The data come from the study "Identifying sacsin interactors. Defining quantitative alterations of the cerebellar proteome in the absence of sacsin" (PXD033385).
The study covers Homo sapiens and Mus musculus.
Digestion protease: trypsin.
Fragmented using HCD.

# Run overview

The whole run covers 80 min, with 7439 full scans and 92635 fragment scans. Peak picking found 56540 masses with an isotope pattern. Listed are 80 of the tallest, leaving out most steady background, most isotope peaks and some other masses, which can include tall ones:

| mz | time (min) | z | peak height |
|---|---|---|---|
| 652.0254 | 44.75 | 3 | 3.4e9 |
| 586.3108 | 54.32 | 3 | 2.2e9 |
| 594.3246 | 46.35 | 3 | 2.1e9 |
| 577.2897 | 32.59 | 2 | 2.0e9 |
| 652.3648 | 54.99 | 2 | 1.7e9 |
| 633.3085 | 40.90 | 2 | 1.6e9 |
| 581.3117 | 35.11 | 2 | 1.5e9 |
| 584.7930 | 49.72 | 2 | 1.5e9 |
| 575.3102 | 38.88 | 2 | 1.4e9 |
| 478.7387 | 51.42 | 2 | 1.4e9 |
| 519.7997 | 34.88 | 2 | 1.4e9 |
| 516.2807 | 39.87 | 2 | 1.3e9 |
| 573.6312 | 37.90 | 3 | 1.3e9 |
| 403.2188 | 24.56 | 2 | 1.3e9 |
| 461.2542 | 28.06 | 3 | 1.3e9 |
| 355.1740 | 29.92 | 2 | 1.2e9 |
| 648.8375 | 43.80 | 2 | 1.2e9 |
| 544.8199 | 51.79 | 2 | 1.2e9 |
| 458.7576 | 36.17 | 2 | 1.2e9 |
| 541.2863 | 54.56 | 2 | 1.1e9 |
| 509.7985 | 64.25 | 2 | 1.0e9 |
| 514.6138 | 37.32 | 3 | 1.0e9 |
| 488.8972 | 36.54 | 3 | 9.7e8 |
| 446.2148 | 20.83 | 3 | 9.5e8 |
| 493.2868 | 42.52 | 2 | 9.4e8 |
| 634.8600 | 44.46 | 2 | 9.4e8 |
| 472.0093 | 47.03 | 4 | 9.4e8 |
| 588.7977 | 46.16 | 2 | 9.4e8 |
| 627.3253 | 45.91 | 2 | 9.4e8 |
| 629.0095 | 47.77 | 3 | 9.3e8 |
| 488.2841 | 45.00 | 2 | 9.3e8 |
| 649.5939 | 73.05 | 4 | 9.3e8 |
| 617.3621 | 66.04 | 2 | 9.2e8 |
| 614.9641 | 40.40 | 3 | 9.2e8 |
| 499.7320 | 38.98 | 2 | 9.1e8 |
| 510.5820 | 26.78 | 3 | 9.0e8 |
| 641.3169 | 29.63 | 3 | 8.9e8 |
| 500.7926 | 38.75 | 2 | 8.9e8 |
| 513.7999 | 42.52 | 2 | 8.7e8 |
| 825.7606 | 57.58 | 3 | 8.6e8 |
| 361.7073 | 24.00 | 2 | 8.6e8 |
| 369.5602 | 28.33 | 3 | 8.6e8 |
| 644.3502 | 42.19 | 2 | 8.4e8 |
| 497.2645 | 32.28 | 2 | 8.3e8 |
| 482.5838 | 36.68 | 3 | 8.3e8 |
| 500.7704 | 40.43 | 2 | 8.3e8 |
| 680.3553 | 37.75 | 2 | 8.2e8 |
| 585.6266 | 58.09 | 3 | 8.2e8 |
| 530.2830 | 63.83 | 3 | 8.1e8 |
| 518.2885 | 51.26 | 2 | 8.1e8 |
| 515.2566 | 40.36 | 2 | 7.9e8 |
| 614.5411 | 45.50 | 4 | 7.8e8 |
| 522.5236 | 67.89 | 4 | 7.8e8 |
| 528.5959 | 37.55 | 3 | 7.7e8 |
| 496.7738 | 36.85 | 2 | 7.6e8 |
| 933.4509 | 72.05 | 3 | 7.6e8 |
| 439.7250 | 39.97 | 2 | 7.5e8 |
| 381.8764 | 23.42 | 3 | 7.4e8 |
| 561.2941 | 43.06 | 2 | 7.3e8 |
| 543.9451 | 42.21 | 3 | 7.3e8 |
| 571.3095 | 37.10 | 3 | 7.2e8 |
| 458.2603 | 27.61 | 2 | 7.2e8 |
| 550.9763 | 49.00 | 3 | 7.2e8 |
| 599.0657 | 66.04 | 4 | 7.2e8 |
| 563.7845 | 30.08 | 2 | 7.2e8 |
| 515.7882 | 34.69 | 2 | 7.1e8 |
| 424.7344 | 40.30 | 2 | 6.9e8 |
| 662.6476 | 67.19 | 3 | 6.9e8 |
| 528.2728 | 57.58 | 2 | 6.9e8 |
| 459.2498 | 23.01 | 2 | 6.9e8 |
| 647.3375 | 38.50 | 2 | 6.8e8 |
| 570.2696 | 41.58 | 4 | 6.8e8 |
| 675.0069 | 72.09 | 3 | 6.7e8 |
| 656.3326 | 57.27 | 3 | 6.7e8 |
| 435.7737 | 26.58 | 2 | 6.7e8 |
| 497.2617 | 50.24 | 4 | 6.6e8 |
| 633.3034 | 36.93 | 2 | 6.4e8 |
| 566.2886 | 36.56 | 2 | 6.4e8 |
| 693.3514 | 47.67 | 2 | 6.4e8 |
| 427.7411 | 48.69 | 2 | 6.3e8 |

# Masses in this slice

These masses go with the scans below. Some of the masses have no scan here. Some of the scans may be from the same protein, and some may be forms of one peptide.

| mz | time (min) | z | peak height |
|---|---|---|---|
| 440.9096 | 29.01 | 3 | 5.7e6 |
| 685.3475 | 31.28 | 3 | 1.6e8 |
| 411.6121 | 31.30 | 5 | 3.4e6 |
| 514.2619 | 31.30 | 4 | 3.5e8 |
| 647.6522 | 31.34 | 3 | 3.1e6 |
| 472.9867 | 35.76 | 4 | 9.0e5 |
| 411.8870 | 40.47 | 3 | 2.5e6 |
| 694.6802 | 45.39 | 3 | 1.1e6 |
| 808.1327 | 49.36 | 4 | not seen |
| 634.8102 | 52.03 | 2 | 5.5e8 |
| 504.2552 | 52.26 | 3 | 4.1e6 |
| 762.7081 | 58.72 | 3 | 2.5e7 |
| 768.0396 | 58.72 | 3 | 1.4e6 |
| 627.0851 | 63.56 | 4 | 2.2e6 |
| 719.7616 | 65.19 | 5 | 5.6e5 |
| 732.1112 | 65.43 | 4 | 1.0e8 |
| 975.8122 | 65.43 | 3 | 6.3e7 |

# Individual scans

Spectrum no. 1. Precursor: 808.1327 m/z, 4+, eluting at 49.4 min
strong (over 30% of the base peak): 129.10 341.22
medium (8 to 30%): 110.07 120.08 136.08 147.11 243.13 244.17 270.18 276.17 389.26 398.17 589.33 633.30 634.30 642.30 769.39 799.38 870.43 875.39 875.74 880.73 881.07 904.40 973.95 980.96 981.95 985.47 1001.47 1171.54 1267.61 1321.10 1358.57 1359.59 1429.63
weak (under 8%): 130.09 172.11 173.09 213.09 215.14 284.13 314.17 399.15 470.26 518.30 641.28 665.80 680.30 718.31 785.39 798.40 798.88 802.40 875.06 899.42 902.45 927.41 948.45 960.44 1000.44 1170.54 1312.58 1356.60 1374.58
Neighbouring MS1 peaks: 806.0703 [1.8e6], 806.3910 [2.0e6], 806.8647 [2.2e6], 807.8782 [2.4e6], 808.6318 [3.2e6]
Peak assignments: 110.07: imm H | 120.08: imm F | 129.10: y1-H2O | 130.09: y1-NH3 | 136.08: imm Y | 147.11: y1 | 213.09: internal DP | 215.14: internal LE-CO | 243.13: internal LE | 244.17: y2 | 276.17: b2 | 314.17: internal LEA | 341.22: y3 | 389.26: b3 | 398.17: internal DPGQ | 518.30: b4 | 589.33: b5 | 634.30: y11++ | 718.31: internal PRSDFD | 769.39: y6 | 870.43: y7 | 875.39: b23+++ | 881.07: y23+++ | 981.95: b17++ | 985.47: y8 | 1170.54: y10 | 1171.54: y20++ | 1267.61: y11 | 1312.58: b23++ | 1321.10: y23++ | 1356.60: y24++
Leading candidate: FKLEAP(ox)DADELPRSDFDPGQDTYQHPPK
Match probability: 50%
Close rivals: FKLEAPDADELP(ox)RSDFDPGQDTYQHPPK (15%); FKLEAPDADELPRSDFDP(ox)GQDTYQHPPK (5%)

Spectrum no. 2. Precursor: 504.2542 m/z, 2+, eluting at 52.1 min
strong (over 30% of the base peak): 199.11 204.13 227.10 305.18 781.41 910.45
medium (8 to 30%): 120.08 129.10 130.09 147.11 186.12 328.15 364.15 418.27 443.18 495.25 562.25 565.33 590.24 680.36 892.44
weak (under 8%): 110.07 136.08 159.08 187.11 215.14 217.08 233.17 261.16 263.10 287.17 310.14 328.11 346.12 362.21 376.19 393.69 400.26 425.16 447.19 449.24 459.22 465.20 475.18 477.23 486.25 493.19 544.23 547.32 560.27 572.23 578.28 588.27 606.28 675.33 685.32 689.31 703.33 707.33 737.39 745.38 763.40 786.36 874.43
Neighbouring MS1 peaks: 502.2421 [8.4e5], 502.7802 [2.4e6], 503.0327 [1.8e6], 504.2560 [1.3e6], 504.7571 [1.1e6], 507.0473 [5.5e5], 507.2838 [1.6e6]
Peak assignments: 120.08: imm F | 129.10: y1-H2O | 130.09: y1-NH3 | 147.11: y1 | 159.08: internal TG | 186.12: y2-H2O | 187.11: y2-NH3 | 199.11: a2 | 204.13: y2 | 215.14: internal LT | 217.08: internal TD | 227.10: b2 | 233.17: internal FL-CO | 261.16: internal FL | 263.10: internal DF | 287.17: y3-H2O | 305.18: y3 | 310.14: b3-H2O | 328.11: internal ETD-H2O | 328.15: b3 | 346.12: internal ETD | 362.21: internal FLT | 364.15: internal TDF | 376.19: internal DFL | 400.26: y4-H2O | 418.27: y4 | 425.16: b4-H2O | 443.18: b4 | 477.23: internal TDFL | 493.19: internal ETDF | 495.25: parent-H2O++ | 547.32: y5-H2O | 562.25: a5 | 565.33: y5 | 572.23: b5-H2O | 590.24: b5 | 675.33: a6 | 680.36: y6 | 685.32: b6-H2O | 703.33: b6 | 763.40: y7-H2O | 781.41: y7 | 786.36: b7-H2O | 892.44: y8-H2O | 910.45: y8
Leading candidate: PETDFLTGK
Match probability: 99%

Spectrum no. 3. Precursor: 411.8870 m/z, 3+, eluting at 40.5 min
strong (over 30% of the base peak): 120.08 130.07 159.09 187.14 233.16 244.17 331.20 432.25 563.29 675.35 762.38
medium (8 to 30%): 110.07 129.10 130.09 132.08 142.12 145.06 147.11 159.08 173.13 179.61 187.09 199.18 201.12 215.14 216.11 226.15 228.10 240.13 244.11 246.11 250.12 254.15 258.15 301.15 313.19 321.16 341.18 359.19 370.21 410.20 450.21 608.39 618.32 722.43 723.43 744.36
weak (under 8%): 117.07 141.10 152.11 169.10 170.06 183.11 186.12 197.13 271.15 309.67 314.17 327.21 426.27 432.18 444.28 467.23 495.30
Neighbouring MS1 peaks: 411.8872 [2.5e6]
Peak assignments: 117.07: internal GS-CO | 129.10: y1-H2O | 130.09: y1-NH3 | 145.06: internal GS | 147.11: y1 | 159.08: internal TG | 159.09: imm W | 173.13: internal SL-CO | 183.11: internal SL-H2O | 187.14: a2 | 197.13: b2-H2O | 201.12: internal SL | 215.14: b2 | 216.11: internal GW-CO | 226.15: y2-H2O | 228.10: internal TGS-H2O | 240.13: internal GSL-H2O | 244.11: internal GW | 244.17: y2 | 246.11: internal TGS | 254.15: b3-H2O | 258.15: internal GSL | 301.15: y5-NH3++ | 309.67: y5++ | 313.19: y3-H2O | 314.17: y3-NH3 | 331.20: y3 | 341.18: b4-H2O | 359.19: b4 | 432.25: y4 | 618.32: y5 | 675.35: y6 | 744.36: y7-H2O | 762.38: y7
Leading candidate: LTGSLSGWTSPK
Match probability: 99%

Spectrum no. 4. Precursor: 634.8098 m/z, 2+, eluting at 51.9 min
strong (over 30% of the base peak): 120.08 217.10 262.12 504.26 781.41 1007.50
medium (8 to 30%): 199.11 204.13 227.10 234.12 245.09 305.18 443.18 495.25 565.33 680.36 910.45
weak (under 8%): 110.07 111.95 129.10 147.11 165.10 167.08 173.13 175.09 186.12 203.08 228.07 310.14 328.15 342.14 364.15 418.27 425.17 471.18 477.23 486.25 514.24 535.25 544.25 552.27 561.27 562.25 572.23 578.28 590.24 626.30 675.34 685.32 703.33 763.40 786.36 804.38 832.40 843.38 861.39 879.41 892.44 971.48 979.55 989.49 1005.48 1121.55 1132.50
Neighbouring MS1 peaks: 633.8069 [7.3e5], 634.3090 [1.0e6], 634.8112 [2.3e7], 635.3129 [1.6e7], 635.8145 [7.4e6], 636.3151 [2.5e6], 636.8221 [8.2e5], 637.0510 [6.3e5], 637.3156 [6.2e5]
Against scan 2, this peptide measures about 261.11 Da heavier. The peaks in common include scan 2's y1, y2, y3, y4, y5, y6, y7 and y8.
Peak assignments: 120.08: imm F | 129.10: y1-H2O | 147.11: y1 | 186.12: y2-H2O | 199.11: internal PE-CO | 204.13: y2 | 227.10: internal PE | 234.12: a2 | 245.09: b2-NH3 | 262.12: b2 | 305.18: y3 | 310.14: internal PET-H2O | 328.15: internal PET | 342.14: b3-NH3 | 364.15: internal TDF | 418.27: y4 | 443.18: internal PETD | 471.18: b4-NH3 | 477.23: internal TDFL | 495.25: y9-H2O++ | 504.26: y9++ | 552.27: y10-H2O++ | 561.27: y10++ | 565.33: y5 | 572.23: b5-NH3 | 590.24: internal PETDF | 626.30: parent-NH3++ | 680.36: y6 | 703.33: internal PETDFL | 763.40: y7-H2O | 781.41: y7 | 892.44: y8-H2O | 910.45: y8 | 989.49: y9-H2O | 1007.50: y9 | 1121.55: y10
Leading candidate: FNPETDFLTGK
Match probability: 99%

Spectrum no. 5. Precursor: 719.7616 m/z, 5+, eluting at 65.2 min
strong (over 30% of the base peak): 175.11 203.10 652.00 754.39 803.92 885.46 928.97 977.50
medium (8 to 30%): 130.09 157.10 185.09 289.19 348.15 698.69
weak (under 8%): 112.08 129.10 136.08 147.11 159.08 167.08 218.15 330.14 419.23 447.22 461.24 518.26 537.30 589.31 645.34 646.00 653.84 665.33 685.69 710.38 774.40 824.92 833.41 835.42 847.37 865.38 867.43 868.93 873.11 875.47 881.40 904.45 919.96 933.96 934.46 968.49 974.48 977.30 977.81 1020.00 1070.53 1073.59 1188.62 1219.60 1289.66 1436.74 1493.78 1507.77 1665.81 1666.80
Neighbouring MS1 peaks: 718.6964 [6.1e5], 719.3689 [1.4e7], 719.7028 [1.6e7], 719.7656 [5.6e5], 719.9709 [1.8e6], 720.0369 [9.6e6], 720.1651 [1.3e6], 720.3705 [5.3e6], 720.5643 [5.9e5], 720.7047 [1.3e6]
Peak assignments: 589.31: y10++ | 653.84: y11++ | 710.38: y12++ | 774.40: y13++ | 824.92: y14++ | 835.42: y21+++ | 847.37: b8-H2O | 865.38: b8 | 873.11: y22+++ | 1020.00: y17++ | 1070.53: y18++
Leading candidate: HPNGTQETILLNHTFNETQIEWFRAGSALNR
Match probability: 90%

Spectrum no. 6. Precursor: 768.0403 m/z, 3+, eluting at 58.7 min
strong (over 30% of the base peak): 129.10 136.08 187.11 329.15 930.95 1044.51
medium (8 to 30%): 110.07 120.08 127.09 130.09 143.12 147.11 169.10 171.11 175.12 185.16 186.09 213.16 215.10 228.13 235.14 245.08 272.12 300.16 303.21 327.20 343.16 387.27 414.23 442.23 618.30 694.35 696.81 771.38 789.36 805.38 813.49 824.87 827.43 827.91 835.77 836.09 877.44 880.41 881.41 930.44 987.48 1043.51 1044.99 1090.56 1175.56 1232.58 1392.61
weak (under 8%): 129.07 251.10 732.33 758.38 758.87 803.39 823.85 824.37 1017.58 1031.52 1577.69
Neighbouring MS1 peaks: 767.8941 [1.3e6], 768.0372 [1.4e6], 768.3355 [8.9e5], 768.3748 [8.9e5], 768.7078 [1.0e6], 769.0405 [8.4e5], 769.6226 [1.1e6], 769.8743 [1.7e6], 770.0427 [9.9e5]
Peak assignments: 129.10: y1-H2O | 130.09: y1-NH3 | 143.12: internal GI-CO | 147.11: y1 | 171.11: internal GI | 185.16: internal IV-CO | 186.09: internal AN | 187.11: a2 | 213.16: internal IV | 215.10: b2 | 228.13: internal GGI | 272.12: b3 | 303.21: y2 | 327.20: internal VGGI | 329.15: b4 | 414.23: a5 | 442.23: b5 | 696.81: y11++ | 732.33: y12++ | 805.38: y6 | 824.87: y14++ | 881.41: y15++ | 930.95: y16++ | 987.48: y17++ | 1044.51: y19++ | 1175.56: y9 | 1232.58: y10 | 1392.61: y11 | 1577.69: y13
Leading candidate: DVGGIVLANAC(cam)GPC(cam)IGQW(ox)DRK
Match probability: 70%

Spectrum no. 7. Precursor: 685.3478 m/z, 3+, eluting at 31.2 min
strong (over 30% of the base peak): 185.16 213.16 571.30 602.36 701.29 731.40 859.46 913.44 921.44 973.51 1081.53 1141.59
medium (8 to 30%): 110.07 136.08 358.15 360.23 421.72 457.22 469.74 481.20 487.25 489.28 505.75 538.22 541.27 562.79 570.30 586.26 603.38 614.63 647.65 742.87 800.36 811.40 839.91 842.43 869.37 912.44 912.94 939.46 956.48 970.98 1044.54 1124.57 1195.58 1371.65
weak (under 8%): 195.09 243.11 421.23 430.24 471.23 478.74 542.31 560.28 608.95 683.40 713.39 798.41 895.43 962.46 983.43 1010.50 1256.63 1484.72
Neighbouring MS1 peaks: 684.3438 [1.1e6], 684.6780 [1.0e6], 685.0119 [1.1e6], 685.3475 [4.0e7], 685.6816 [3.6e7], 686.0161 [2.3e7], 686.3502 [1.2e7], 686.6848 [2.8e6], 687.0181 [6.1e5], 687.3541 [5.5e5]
Peak assignments: 110.07: imm H | 136.08: imm Y | 185.16: a2 | 195.09: internal GH | 213.16: b2 | 243.11: internal NQ | 358.15: internal YGH | 360.23: y3 | 421.23: y7-H2O++ | 421.72: y7-NH3++ | 430.24: y7++ | 457.22: b8++ | 478.74: y8-NH3++ | 481.20: internal HLDD | 487.25: y8++ | 489.28: y4 | 505.75: b9++ | 541.27: b10++ | 542.31: a5 | 560.28: y15+++ | 562.79: y10-NH3++ | 570.30: b5 | 571.30: y10++ | 602.36: y5 | 614.63: y16+++ | 647.65: y17+++ | 713.39: y6-H2O | 731.40: y6 | 742.87: y13++ | 798.41: b7 | 811.40: y14++ | 839.91: y15++ | 842.43: y7-NH3 | 859.46: y7 | 895.43: b8-H2O | 912.44: y16-H2O++ | 913.44: b8 | 921.44: y16++ | 956.48: y8-NH3 | 962.46: y17-NH3++ | 970.98: y17++ | 973.51: y8 | 1010.50: b9 | 1044.54: y9 | 1081.53: b10 | 1124.57: y10-NH3 | 1141.59: y10 | 1195.58: b11 | 1256.63: y11 | 1371.65: y12 | 1484.72: y13
Leading candidate: IVYGHLDDPANQEIERGK
Match probability: 99%

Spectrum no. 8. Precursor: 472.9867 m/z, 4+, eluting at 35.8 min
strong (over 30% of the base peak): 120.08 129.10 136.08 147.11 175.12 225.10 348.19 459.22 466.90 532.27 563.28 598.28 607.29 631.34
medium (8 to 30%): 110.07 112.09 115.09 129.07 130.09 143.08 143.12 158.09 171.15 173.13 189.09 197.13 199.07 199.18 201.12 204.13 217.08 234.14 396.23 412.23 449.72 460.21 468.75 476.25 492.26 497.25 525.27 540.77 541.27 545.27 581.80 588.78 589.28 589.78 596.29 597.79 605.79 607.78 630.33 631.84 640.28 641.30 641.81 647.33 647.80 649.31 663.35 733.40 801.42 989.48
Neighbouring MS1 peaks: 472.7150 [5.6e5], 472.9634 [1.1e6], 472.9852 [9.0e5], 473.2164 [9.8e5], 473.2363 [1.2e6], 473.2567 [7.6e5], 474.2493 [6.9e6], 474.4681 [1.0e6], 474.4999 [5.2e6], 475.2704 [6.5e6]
Peak assignments: 110.07: imm H | 129.10: y1-H2O | 130.09: y1-NH3 | 147.11: y1 | 225.10: b2 | 234.14: y2 | 348.19: y4 | 449.72: b8++ | 459.22: y5-NH3 | 476.25: y5 | 497.25: b9-H2O++ | 540.77: b10-H2O++ | 541.27: b10-NH3++ | 545.27: y6-H2O | 563.28: y6 | 598.28: b11-H2O++ | 607.29: b11++
Leading candidate: SHTSLKDELSDISQGGSK
Match probability: 90%

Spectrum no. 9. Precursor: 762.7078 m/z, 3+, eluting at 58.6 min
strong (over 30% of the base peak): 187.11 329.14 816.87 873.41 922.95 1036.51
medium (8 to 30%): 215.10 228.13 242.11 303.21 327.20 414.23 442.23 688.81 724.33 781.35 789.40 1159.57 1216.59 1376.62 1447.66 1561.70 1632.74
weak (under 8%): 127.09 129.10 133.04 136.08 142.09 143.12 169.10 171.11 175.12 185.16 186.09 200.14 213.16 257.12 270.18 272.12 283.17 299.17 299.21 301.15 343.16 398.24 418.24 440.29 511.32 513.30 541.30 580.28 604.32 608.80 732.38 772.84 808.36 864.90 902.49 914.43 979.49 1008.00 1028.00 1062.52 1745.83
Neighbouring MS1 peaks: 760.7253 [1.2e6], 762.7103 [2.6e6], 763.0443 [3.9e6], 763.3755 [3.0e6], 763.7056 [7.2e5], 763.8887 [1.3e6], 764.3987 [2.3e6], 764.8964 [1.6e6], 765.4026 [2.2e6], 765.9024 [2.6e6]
Peak assignments: 129.10: y1-H2O | 133.04: imm C(cam) | 143.12: internal GI-CO | 171.11: internal GI | 185.16: internal IV-CO | 186.09: internal AN | 187.11: a2 | 213.16: internal IV | 215.10: b2 | 228.13: internal GGI | 257.12: internal ANA | 270.18: internal GIV | 272.12: b3 | 299.17: internal LAN | 301.15: a4 | 303.21: y2 | 327.20: internal VGGI | 329.14: b4 | 398.24: internal VLAN | 414.23: a5 | 418.24: y3 | 442.23: b5 | 513.30: a6 | 541.30: b6 | 580.28: y9++ | 604.32: y4 | 608.80: y10++ | 688.81: y11++ | 724.33: y12++ | 732.38: y5 | 772.84: y13-NH3++ | 781.35: y13++ | 789.40: y6 | 808.36: y14-NH3++ | 816.87: y14++ | 864.90: y15-NH3++ | 873.41: y15++ | 902.49: y7 | 914.43: y16-NH3++ | 922.95: y16++ | 979.49: y17++ | 1008.00: y18++ | 1028.00: y19-NH3++ | 1036.51: y19++ | 1062.52: y8 | 1159.57: y9 | 1216.59: y10 | 1376.62: y11 | 1447.66: y12 | 1561.70: y13 | 1632.74: y14 | 1745.83: y15
Leading candidate: DVGGIVLANAC(cam)GPC(cam)IGQWDRK
Match probability: 99%

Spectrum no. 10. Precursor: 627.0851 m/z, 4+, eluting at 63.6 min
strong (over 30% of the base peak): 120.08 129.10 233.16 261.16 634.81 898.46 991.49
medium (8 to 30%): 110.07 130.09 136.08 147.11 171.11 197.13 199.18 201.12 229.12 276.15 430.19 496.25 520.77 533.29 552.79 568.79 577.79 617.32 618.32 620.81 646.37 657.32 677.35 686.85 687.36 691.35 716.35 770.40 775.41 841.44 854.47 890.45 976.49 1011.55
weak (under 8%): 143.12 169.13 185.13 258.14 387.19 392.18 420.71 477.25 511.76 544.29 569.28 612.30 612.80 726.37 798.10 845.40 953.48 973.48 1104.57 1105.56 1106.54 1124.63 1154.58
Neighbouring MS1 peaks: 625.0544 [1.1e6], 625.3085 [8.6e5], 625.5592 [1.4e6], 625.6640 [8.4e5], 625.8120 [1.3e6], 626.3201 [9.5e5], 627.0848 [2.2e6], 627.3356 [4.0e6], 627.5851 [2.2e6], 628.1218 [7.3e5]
Peak assignments: 110.07: imm H | 120.08: imm F | 129.10: y1-H2O | 130.09: y1-NH3 | 147.11: y1 | 420.71: b7++ | 430.19: y4 | 477.25: b8++ | 511.76: b9-H2O++ | 520.77: b9++ | 568.79: b10-H2O++ | 569.28: b10-NH3++ | 577.79: b10++ | 634.81: b11++ | 657.32: y6 | 691.35: b12++ | 726.37: b6 | 770.40: y7 | 841.44: y8 | 898.46: y9 | 1011.55: y10 | 1124.63: y11 | 1154.58: b10
Leading candidate: FRGHLDNISNNLLIGAINIEN(-nh3)GK
Match probability: 55%
Close rivals: FRGHLDNISNNLLIGAIN(-nh3)IENGK (20%)

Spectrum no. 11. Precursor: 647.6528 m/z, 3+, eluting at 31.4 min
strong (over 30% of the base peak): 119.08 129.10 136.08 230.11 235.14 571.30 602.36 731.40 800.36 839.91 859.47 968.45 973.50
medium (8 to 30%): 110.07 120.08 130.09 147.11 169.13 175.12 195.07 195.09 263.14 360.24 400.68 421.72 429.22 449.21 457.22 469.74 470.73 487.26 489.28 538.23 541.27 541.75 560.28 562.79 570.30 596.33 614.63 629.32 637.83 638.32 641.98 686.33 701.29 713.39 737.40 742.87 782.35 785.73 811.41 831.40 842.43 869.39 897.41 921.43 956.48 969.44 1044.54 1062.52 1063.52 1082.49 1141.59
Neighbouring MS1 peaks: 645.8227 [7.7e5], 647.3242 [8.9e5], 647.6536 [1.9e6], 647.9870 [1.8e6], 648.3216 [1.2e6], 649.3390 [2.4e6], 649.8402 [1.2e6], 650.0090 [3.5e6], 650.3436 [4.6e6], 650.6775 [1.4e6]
Against scan 7, this peptide measures about 113.09 Da lighter. The peaks in common include scan 7's y10, y10++, y13++, y14++, y15++, y15+++, y16++ and y16+++. Shifted by that mass, divided by the ion's charge: scan 7's b5 to 457.22 (b4 here), b8 to 800.36 (b7 here), b8++ to 400.68 (b7++ here), b9 to 897.41 (b8 here), b9++ to 449.21 (b8++ here).
Peak assignments: 110.07: imm H | 129.10: y1-H2O | 130.09: y1-NH3 | 136.08: imm Y | 147.11: y1 | 195.09: internal GH | 235.14: a2 | 263.14: b2 | 360.24: y3 | 400.68: b7++ | 421.72: y7-NH3++ | 429.22: a4 | 449.21: b8++ | 457.22: b4 | 487.26: y8++ | 489.28: y4 | 541.27: y14+++ | 541.75: b10++ | 560.28: y15+++ | 562.79: y10-NH3++ | 570.30: b5 | 571.30: y10++ | 602.36: y5 | 614.63: y16+++ | 641.98: parent-NH3+++ | 686.33: y12++ | 713.39: y6-H2O | 731.40: y6 | 742.87: y13++ | 782.35: b7-H2O | 800.36: b7 | 811.41: y14++ | 831.40: y15-NH3++ | 839.91: y15++ | 842.43: y7-NH3 | 859.47: y7 | 897.41: b8 | 921.43: y16++ | 956.48: y8-NH3 | 968.45: b9 | 973.50: y8 | 1044.54: y9 | 1082.49: b10 | 1141.59: y10
Leading candidate: VYGHLDDPANQEIERGK
Match probability: 99%

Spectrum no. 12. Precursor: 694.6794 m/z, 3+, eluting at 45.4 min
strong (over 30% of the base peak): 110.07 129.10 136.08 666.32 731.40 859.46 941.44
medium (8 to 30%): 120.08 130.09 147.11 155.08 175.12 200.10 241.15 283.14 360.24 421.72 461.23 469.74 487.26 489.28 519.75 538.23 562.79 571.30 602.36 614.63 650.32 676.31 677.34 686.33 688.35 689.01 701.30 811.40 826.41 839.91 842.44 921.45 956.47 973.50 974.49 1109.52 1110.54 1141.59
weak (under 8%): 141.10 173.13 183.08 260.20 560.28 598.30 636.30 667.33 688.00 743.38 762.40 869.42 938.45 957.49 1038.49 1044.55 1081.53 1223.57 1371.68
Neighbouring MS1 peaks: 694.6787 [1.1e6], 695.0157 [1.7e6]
Against scan 7, this peptide measures about 27.99 Da heavier. Shared peaks include that scan's y9, y10, y10++, y14++, y15++, y15+++, y16++ and y16+++. Moved by the same mass: scan 7's b2 to 241.15, b5 to 598.30, b7 to 826.41, b8 to 941.44, b9 to 1038.49.
Peak assignments: 110.07: imm H | 129.10: y1-H2O | 130.09: y1-NH3 | 136.08: imm Y | 147.11: y1 | 241.15: b2 | 283.14: internal PAN | 360.24: y3 | 421.72: y7-NH3++ | 487.26: y8++ | 489.28: y4 | 519.75: b9++ | 560.28: y15+++ | 562.79: y10-NH3++ | 571.30: y10++ | 598.30: b5 | 602.36: y5 | 614.63: y16+++ | 676.31: b12++ | 686.33: y12++ | 689.01: parent-NH3+++ | 731.40: y6 | 811.40: y14++ | 826.41: b7 | 839.91: y15++ | 842.44: y7-NH3 | 859.46: y7 | 921.45: y16++ | 941.44: b8 | 956.47: y8-NH3 | 973.50: y8 | 1038.49: b9 | 1044.55: y9 | 1081.53: a10 | 1109.52: b10 | 1141.59: y10 | 1223.57: b11
Leading candidate: (fo)-IVYGHLDDPANQEIERGK
Match probability: 85%

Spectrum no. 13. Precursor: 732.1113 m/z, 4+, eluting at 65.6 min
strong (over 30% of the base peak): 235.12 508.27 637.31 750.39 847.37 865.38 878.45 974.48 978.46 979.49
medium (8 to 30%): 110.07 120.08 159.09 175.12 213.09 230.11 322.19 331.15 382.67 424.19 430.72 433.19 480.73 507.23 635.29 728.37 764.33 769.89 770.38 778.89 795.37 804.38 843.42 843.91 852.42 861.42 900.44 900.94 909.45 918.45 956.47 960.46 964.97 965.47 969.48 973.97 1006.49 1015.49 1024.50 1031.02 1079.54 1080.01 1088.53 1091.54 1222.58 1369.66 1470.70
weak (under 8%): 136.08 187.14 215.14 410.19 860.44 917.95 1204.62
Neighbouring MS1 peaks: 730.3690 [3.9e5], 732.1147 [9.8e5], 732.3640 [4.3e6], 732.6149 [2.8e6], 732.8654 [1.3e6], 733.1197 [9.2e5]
Peak assignments: 110.07: imm H | 120.08: imm F | 159.09: imm W | 175.12: y1 | 187.14: internal TI-CO | 215.14: internal TI | 230.11: internal TQ | 235.12: b2 | 322.19: y2 | 331.15: b3-H2O | 382.67: b7++ | 424.19: b8-H2O++ | 430.72: y6-H2O++ | 433.19: b8++ | 480.73: b9-H2O++ | 507.23: b5 | 508.27: y3 | 635.29: b6 | 637.31: y4 | 728.37: b13++ | 750.39: y5 | 764.33: b7 | 769.89: b14-H2O++ | 770.38: b14-NH3++ | 778.89: b14++ | 795.37: y12-H2O++ | 804.38: y12++ | 843.42: b15-H2O++ | 843.91: b15-NH3++ | 847.37: b8-H2O | 852.42: b15++ | 860.44: y6-H2O | 861.42: y6-NH3 | 865.38: b8 | 878.45: y6 | 900.44: b16-H2O++ | 900.94: b16-NH3++ | 909.45: b16++ | 917.95: y14++ | 918.45: y14++ M+1 | 960.46: b9-H2O | 964.97: b17-H2O++ | 965.47: b17-H2O++ M+1 | 973.97: b17++ | 974.48: y15++ | 978.46: b9 | 1015.49: b18-H2O++ | 1024.50: b18++ | 1031.02: y16++ | 1080.01: b19-NH3++ | 1088.53: b19++ | 1091.54: b10 | 1222.58: y9 | 1369.66: y10 | 1470.70: y11
Leading candidate: HPNGTQETILLNHTFNETQIEWFR
Match probability: 99%

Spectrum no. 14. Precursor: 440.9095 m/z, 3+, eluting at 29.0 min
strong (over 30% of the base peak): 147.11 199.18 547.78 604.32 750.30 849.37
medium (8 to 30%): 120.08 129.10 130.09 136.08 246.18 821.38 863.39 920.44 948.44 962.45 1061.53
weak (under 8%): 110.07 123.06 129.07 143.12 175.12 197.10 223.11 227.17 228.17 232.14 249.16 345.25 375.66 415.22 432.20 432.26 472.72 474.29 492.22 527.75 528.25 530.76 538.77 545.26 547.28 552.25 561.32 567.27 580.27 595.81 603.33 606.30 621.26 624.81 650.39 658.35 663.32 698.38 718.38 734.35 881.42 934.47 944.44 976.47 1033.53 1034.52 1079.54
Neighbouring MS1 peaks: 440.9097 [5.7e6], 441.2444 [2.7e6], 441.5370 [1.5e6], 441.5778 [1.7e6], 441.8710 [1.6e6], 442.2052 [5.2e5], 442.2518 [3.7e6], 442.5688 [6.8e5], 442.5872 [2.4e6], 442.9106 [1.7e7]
Peak assignments: 129.10: y1-H2O | 130.09: y1-NH3 | 136.08: imm Y | 147.11: y1 | 199.18: a2 | 227.17: b2 | 228.17: y2-H2O | 246.18: y2 | 345.25: y3 | 415.22: b7-H2O++ | 474.29: y4 | 492.22: internal GRYD | 538.77: y9-H2O++ | 547.78: y9++ | 595.81: y10-NH3++ | 603.33: y5 | 604.32: y10++ | 718.38: b6 | 881.42: y7 | 976.47: b8
Leading candidate: LIGRYDEEVVK
Match probability: 99%

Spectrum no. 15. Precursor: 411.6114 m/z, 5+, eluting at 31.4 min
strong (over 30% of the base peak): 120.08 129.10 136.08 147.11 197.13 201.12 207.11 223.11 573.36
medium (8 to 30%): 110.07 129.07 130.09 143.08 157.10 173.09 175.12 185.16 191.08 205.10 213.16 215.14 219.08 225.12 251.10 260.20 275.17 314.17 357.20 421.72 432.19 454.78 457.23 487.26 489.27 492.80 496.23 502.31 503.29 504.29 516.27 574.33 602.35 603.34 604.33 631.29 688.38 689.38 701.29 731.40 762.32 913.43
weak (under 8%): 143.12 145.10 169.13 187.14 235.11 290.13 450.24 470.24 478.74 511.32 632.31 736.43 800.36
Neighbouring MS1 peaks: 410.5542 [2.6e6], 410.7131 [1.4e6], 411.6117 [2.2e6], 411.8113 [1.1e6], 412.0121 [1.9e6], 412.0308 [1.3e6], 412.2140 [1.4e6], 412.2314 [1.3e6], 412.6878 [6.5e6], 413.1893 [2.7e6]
The same neutral mass as scan 7, in a different charge state and at about the same time. The peaks in common include that scan's b2, b8, b8++, y4, y5, y6 and y8++.
Peak assignments: 110.07: imm H | 129.10: y1-H2O | 130.09: y1-NH3 | 136.08: imm Y | 147.11: y1 | 185.16: a2 | 213.16: b2 | 357.20: y6-H2O++ | 421.72: y7-NH3++ | 457.23: b8++ | 478.74: y8-NH3++ | 487.26: y8++ | 489.27: y4 | 602.35: y5 | 731.40: y6 | 913.43: b8
Leading candidate: IVYGHLDDPANQEIERGK
Match probability: 90%

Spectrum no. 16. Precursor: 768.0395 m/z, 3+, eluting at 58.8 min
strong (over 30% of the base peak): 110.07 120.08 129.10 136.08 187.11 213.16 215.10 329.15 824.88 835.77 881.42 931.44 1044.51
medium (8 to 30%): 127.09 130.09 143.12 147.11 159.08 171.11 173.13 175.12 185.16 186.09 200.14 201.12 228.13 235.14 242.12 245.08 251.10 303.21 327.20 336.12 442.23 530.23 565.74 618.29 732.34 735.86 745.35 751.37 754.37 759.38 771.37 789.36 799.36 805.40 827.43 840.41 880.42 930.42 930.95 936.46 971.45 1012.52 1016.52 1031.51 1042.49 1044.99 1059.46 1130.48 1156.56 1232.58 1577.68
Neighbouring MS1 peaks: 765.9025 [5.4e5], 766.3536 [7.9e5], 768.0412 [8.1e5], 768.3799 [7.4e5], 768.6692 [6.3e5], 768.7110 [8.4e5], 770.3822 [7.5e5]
Relative to scan 9, this peptide measures about 16.00 Da heavier. Shared peaks include that scan's b2, b4, b5 and y2. Moved by the same mass, divided by the ion's charge: scan 9's y6 to 805.40, y10 to 1232.58, y12++ to 732.34, y13 to 1577.68, y13++ to 789.36.
Peak assignments: 129.10: y1-H2O | 130.09: y1-NH3 | 147.11: y1 | 187.11: a2 | 215.10: b2 | 228.13: internal GGI | 303.21: y2 | 327.20: internal VGGI | 329.15: b4 | 442.23: b5 | 732.34: y12++ | 789.36: y13++ | 805.40: y6 | 824.88: y14++ | 881.42: y15++ | 930.95: y16++ | 1044.51: y19++ | 1232.58: y10 | 1577.68: y13
Leading candidate: DVGGIVLANAC(cam)GPC(cam)IGQW(ox)DRK
Match probability: 70%

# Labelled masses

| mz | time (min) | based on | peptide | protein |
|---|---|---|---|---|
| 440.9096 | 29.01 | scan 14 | LIGRYDEEVVK | Spag9 |
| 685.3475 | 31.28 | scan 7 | IVYGHLDDPANQEIERGK | Aco2 |
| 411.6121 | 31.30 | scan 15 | IVYGHLDDPANQEIERGK | Aco2 |
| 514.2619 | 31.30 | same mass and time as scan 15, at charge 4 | IVYGHLDDPANQEIERGK | Aco2 |
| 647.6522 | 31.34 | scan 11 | VYGHLDDPANQEIERGK | Aco2 |
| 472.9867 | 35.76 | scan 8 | SHTSLKDELSDISQGGSK | a variant or close relative of Spag9 |
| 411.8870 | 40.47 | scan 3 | LTGSLSGWTSPK | Aco2 |
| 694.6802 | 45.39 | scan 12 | (fo)-IVYGHLDDPANQEIERGK | Aco2 |
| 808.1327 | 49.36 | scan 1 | FKLEAP(ox)DADELPRSDFDPGQDTYQHPPK (only a guess) | Aco2, if the peptide is right |
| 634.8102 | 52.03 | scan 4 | FNPETDFLTGK | Aco2 |
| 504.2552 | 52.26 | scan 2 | PETDFLTGK | Aco2 |
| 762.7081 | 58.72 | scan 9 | DVGGIVLANAC(cam)GPC(cam)IGQWDRK | Aco2 |
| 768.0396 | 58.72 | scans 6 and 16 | DVGGIVLANAC(cam)GPC(cam)IGQW(ox)DRK (uncertain) | Aco2, if the peptide is right |
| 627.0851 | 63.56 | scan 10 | FRGHLDNISNNLLIGAINIEN(-nh3)GK (uncertain) | Aco2, if the peptide is right |
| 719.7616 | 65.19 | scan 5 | HPNGTQETILLNHTFNETQIEWFRAGSALNR | Aco2 |
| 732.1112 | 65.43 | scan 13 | HPNGTQETILLNHTFNETQIEWFR | Aco2 |
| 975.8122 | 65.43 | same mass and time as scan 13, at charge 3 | HPNGTQETILLNHTFNETQIEWFR | Aco2 |

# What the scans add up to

- Scans 2, 3, 4, 5, 7, 9, 11, 12, 13 and 15: 8 peptides of Aconitate hydratase, mitochondrial (Aco2, Q99KI0). These scans cover residues 69-86, 234-245, 438-458, 507-517 and 744-774 of its 780 residues. Scans 1, 6, 10 and 16 may belong here too.
- Scans 8 and 14: 2 peptides of C-Jun-amino-terminal kinase-interacting protein 4 (Spag9, Q58A65) or of its close relatives.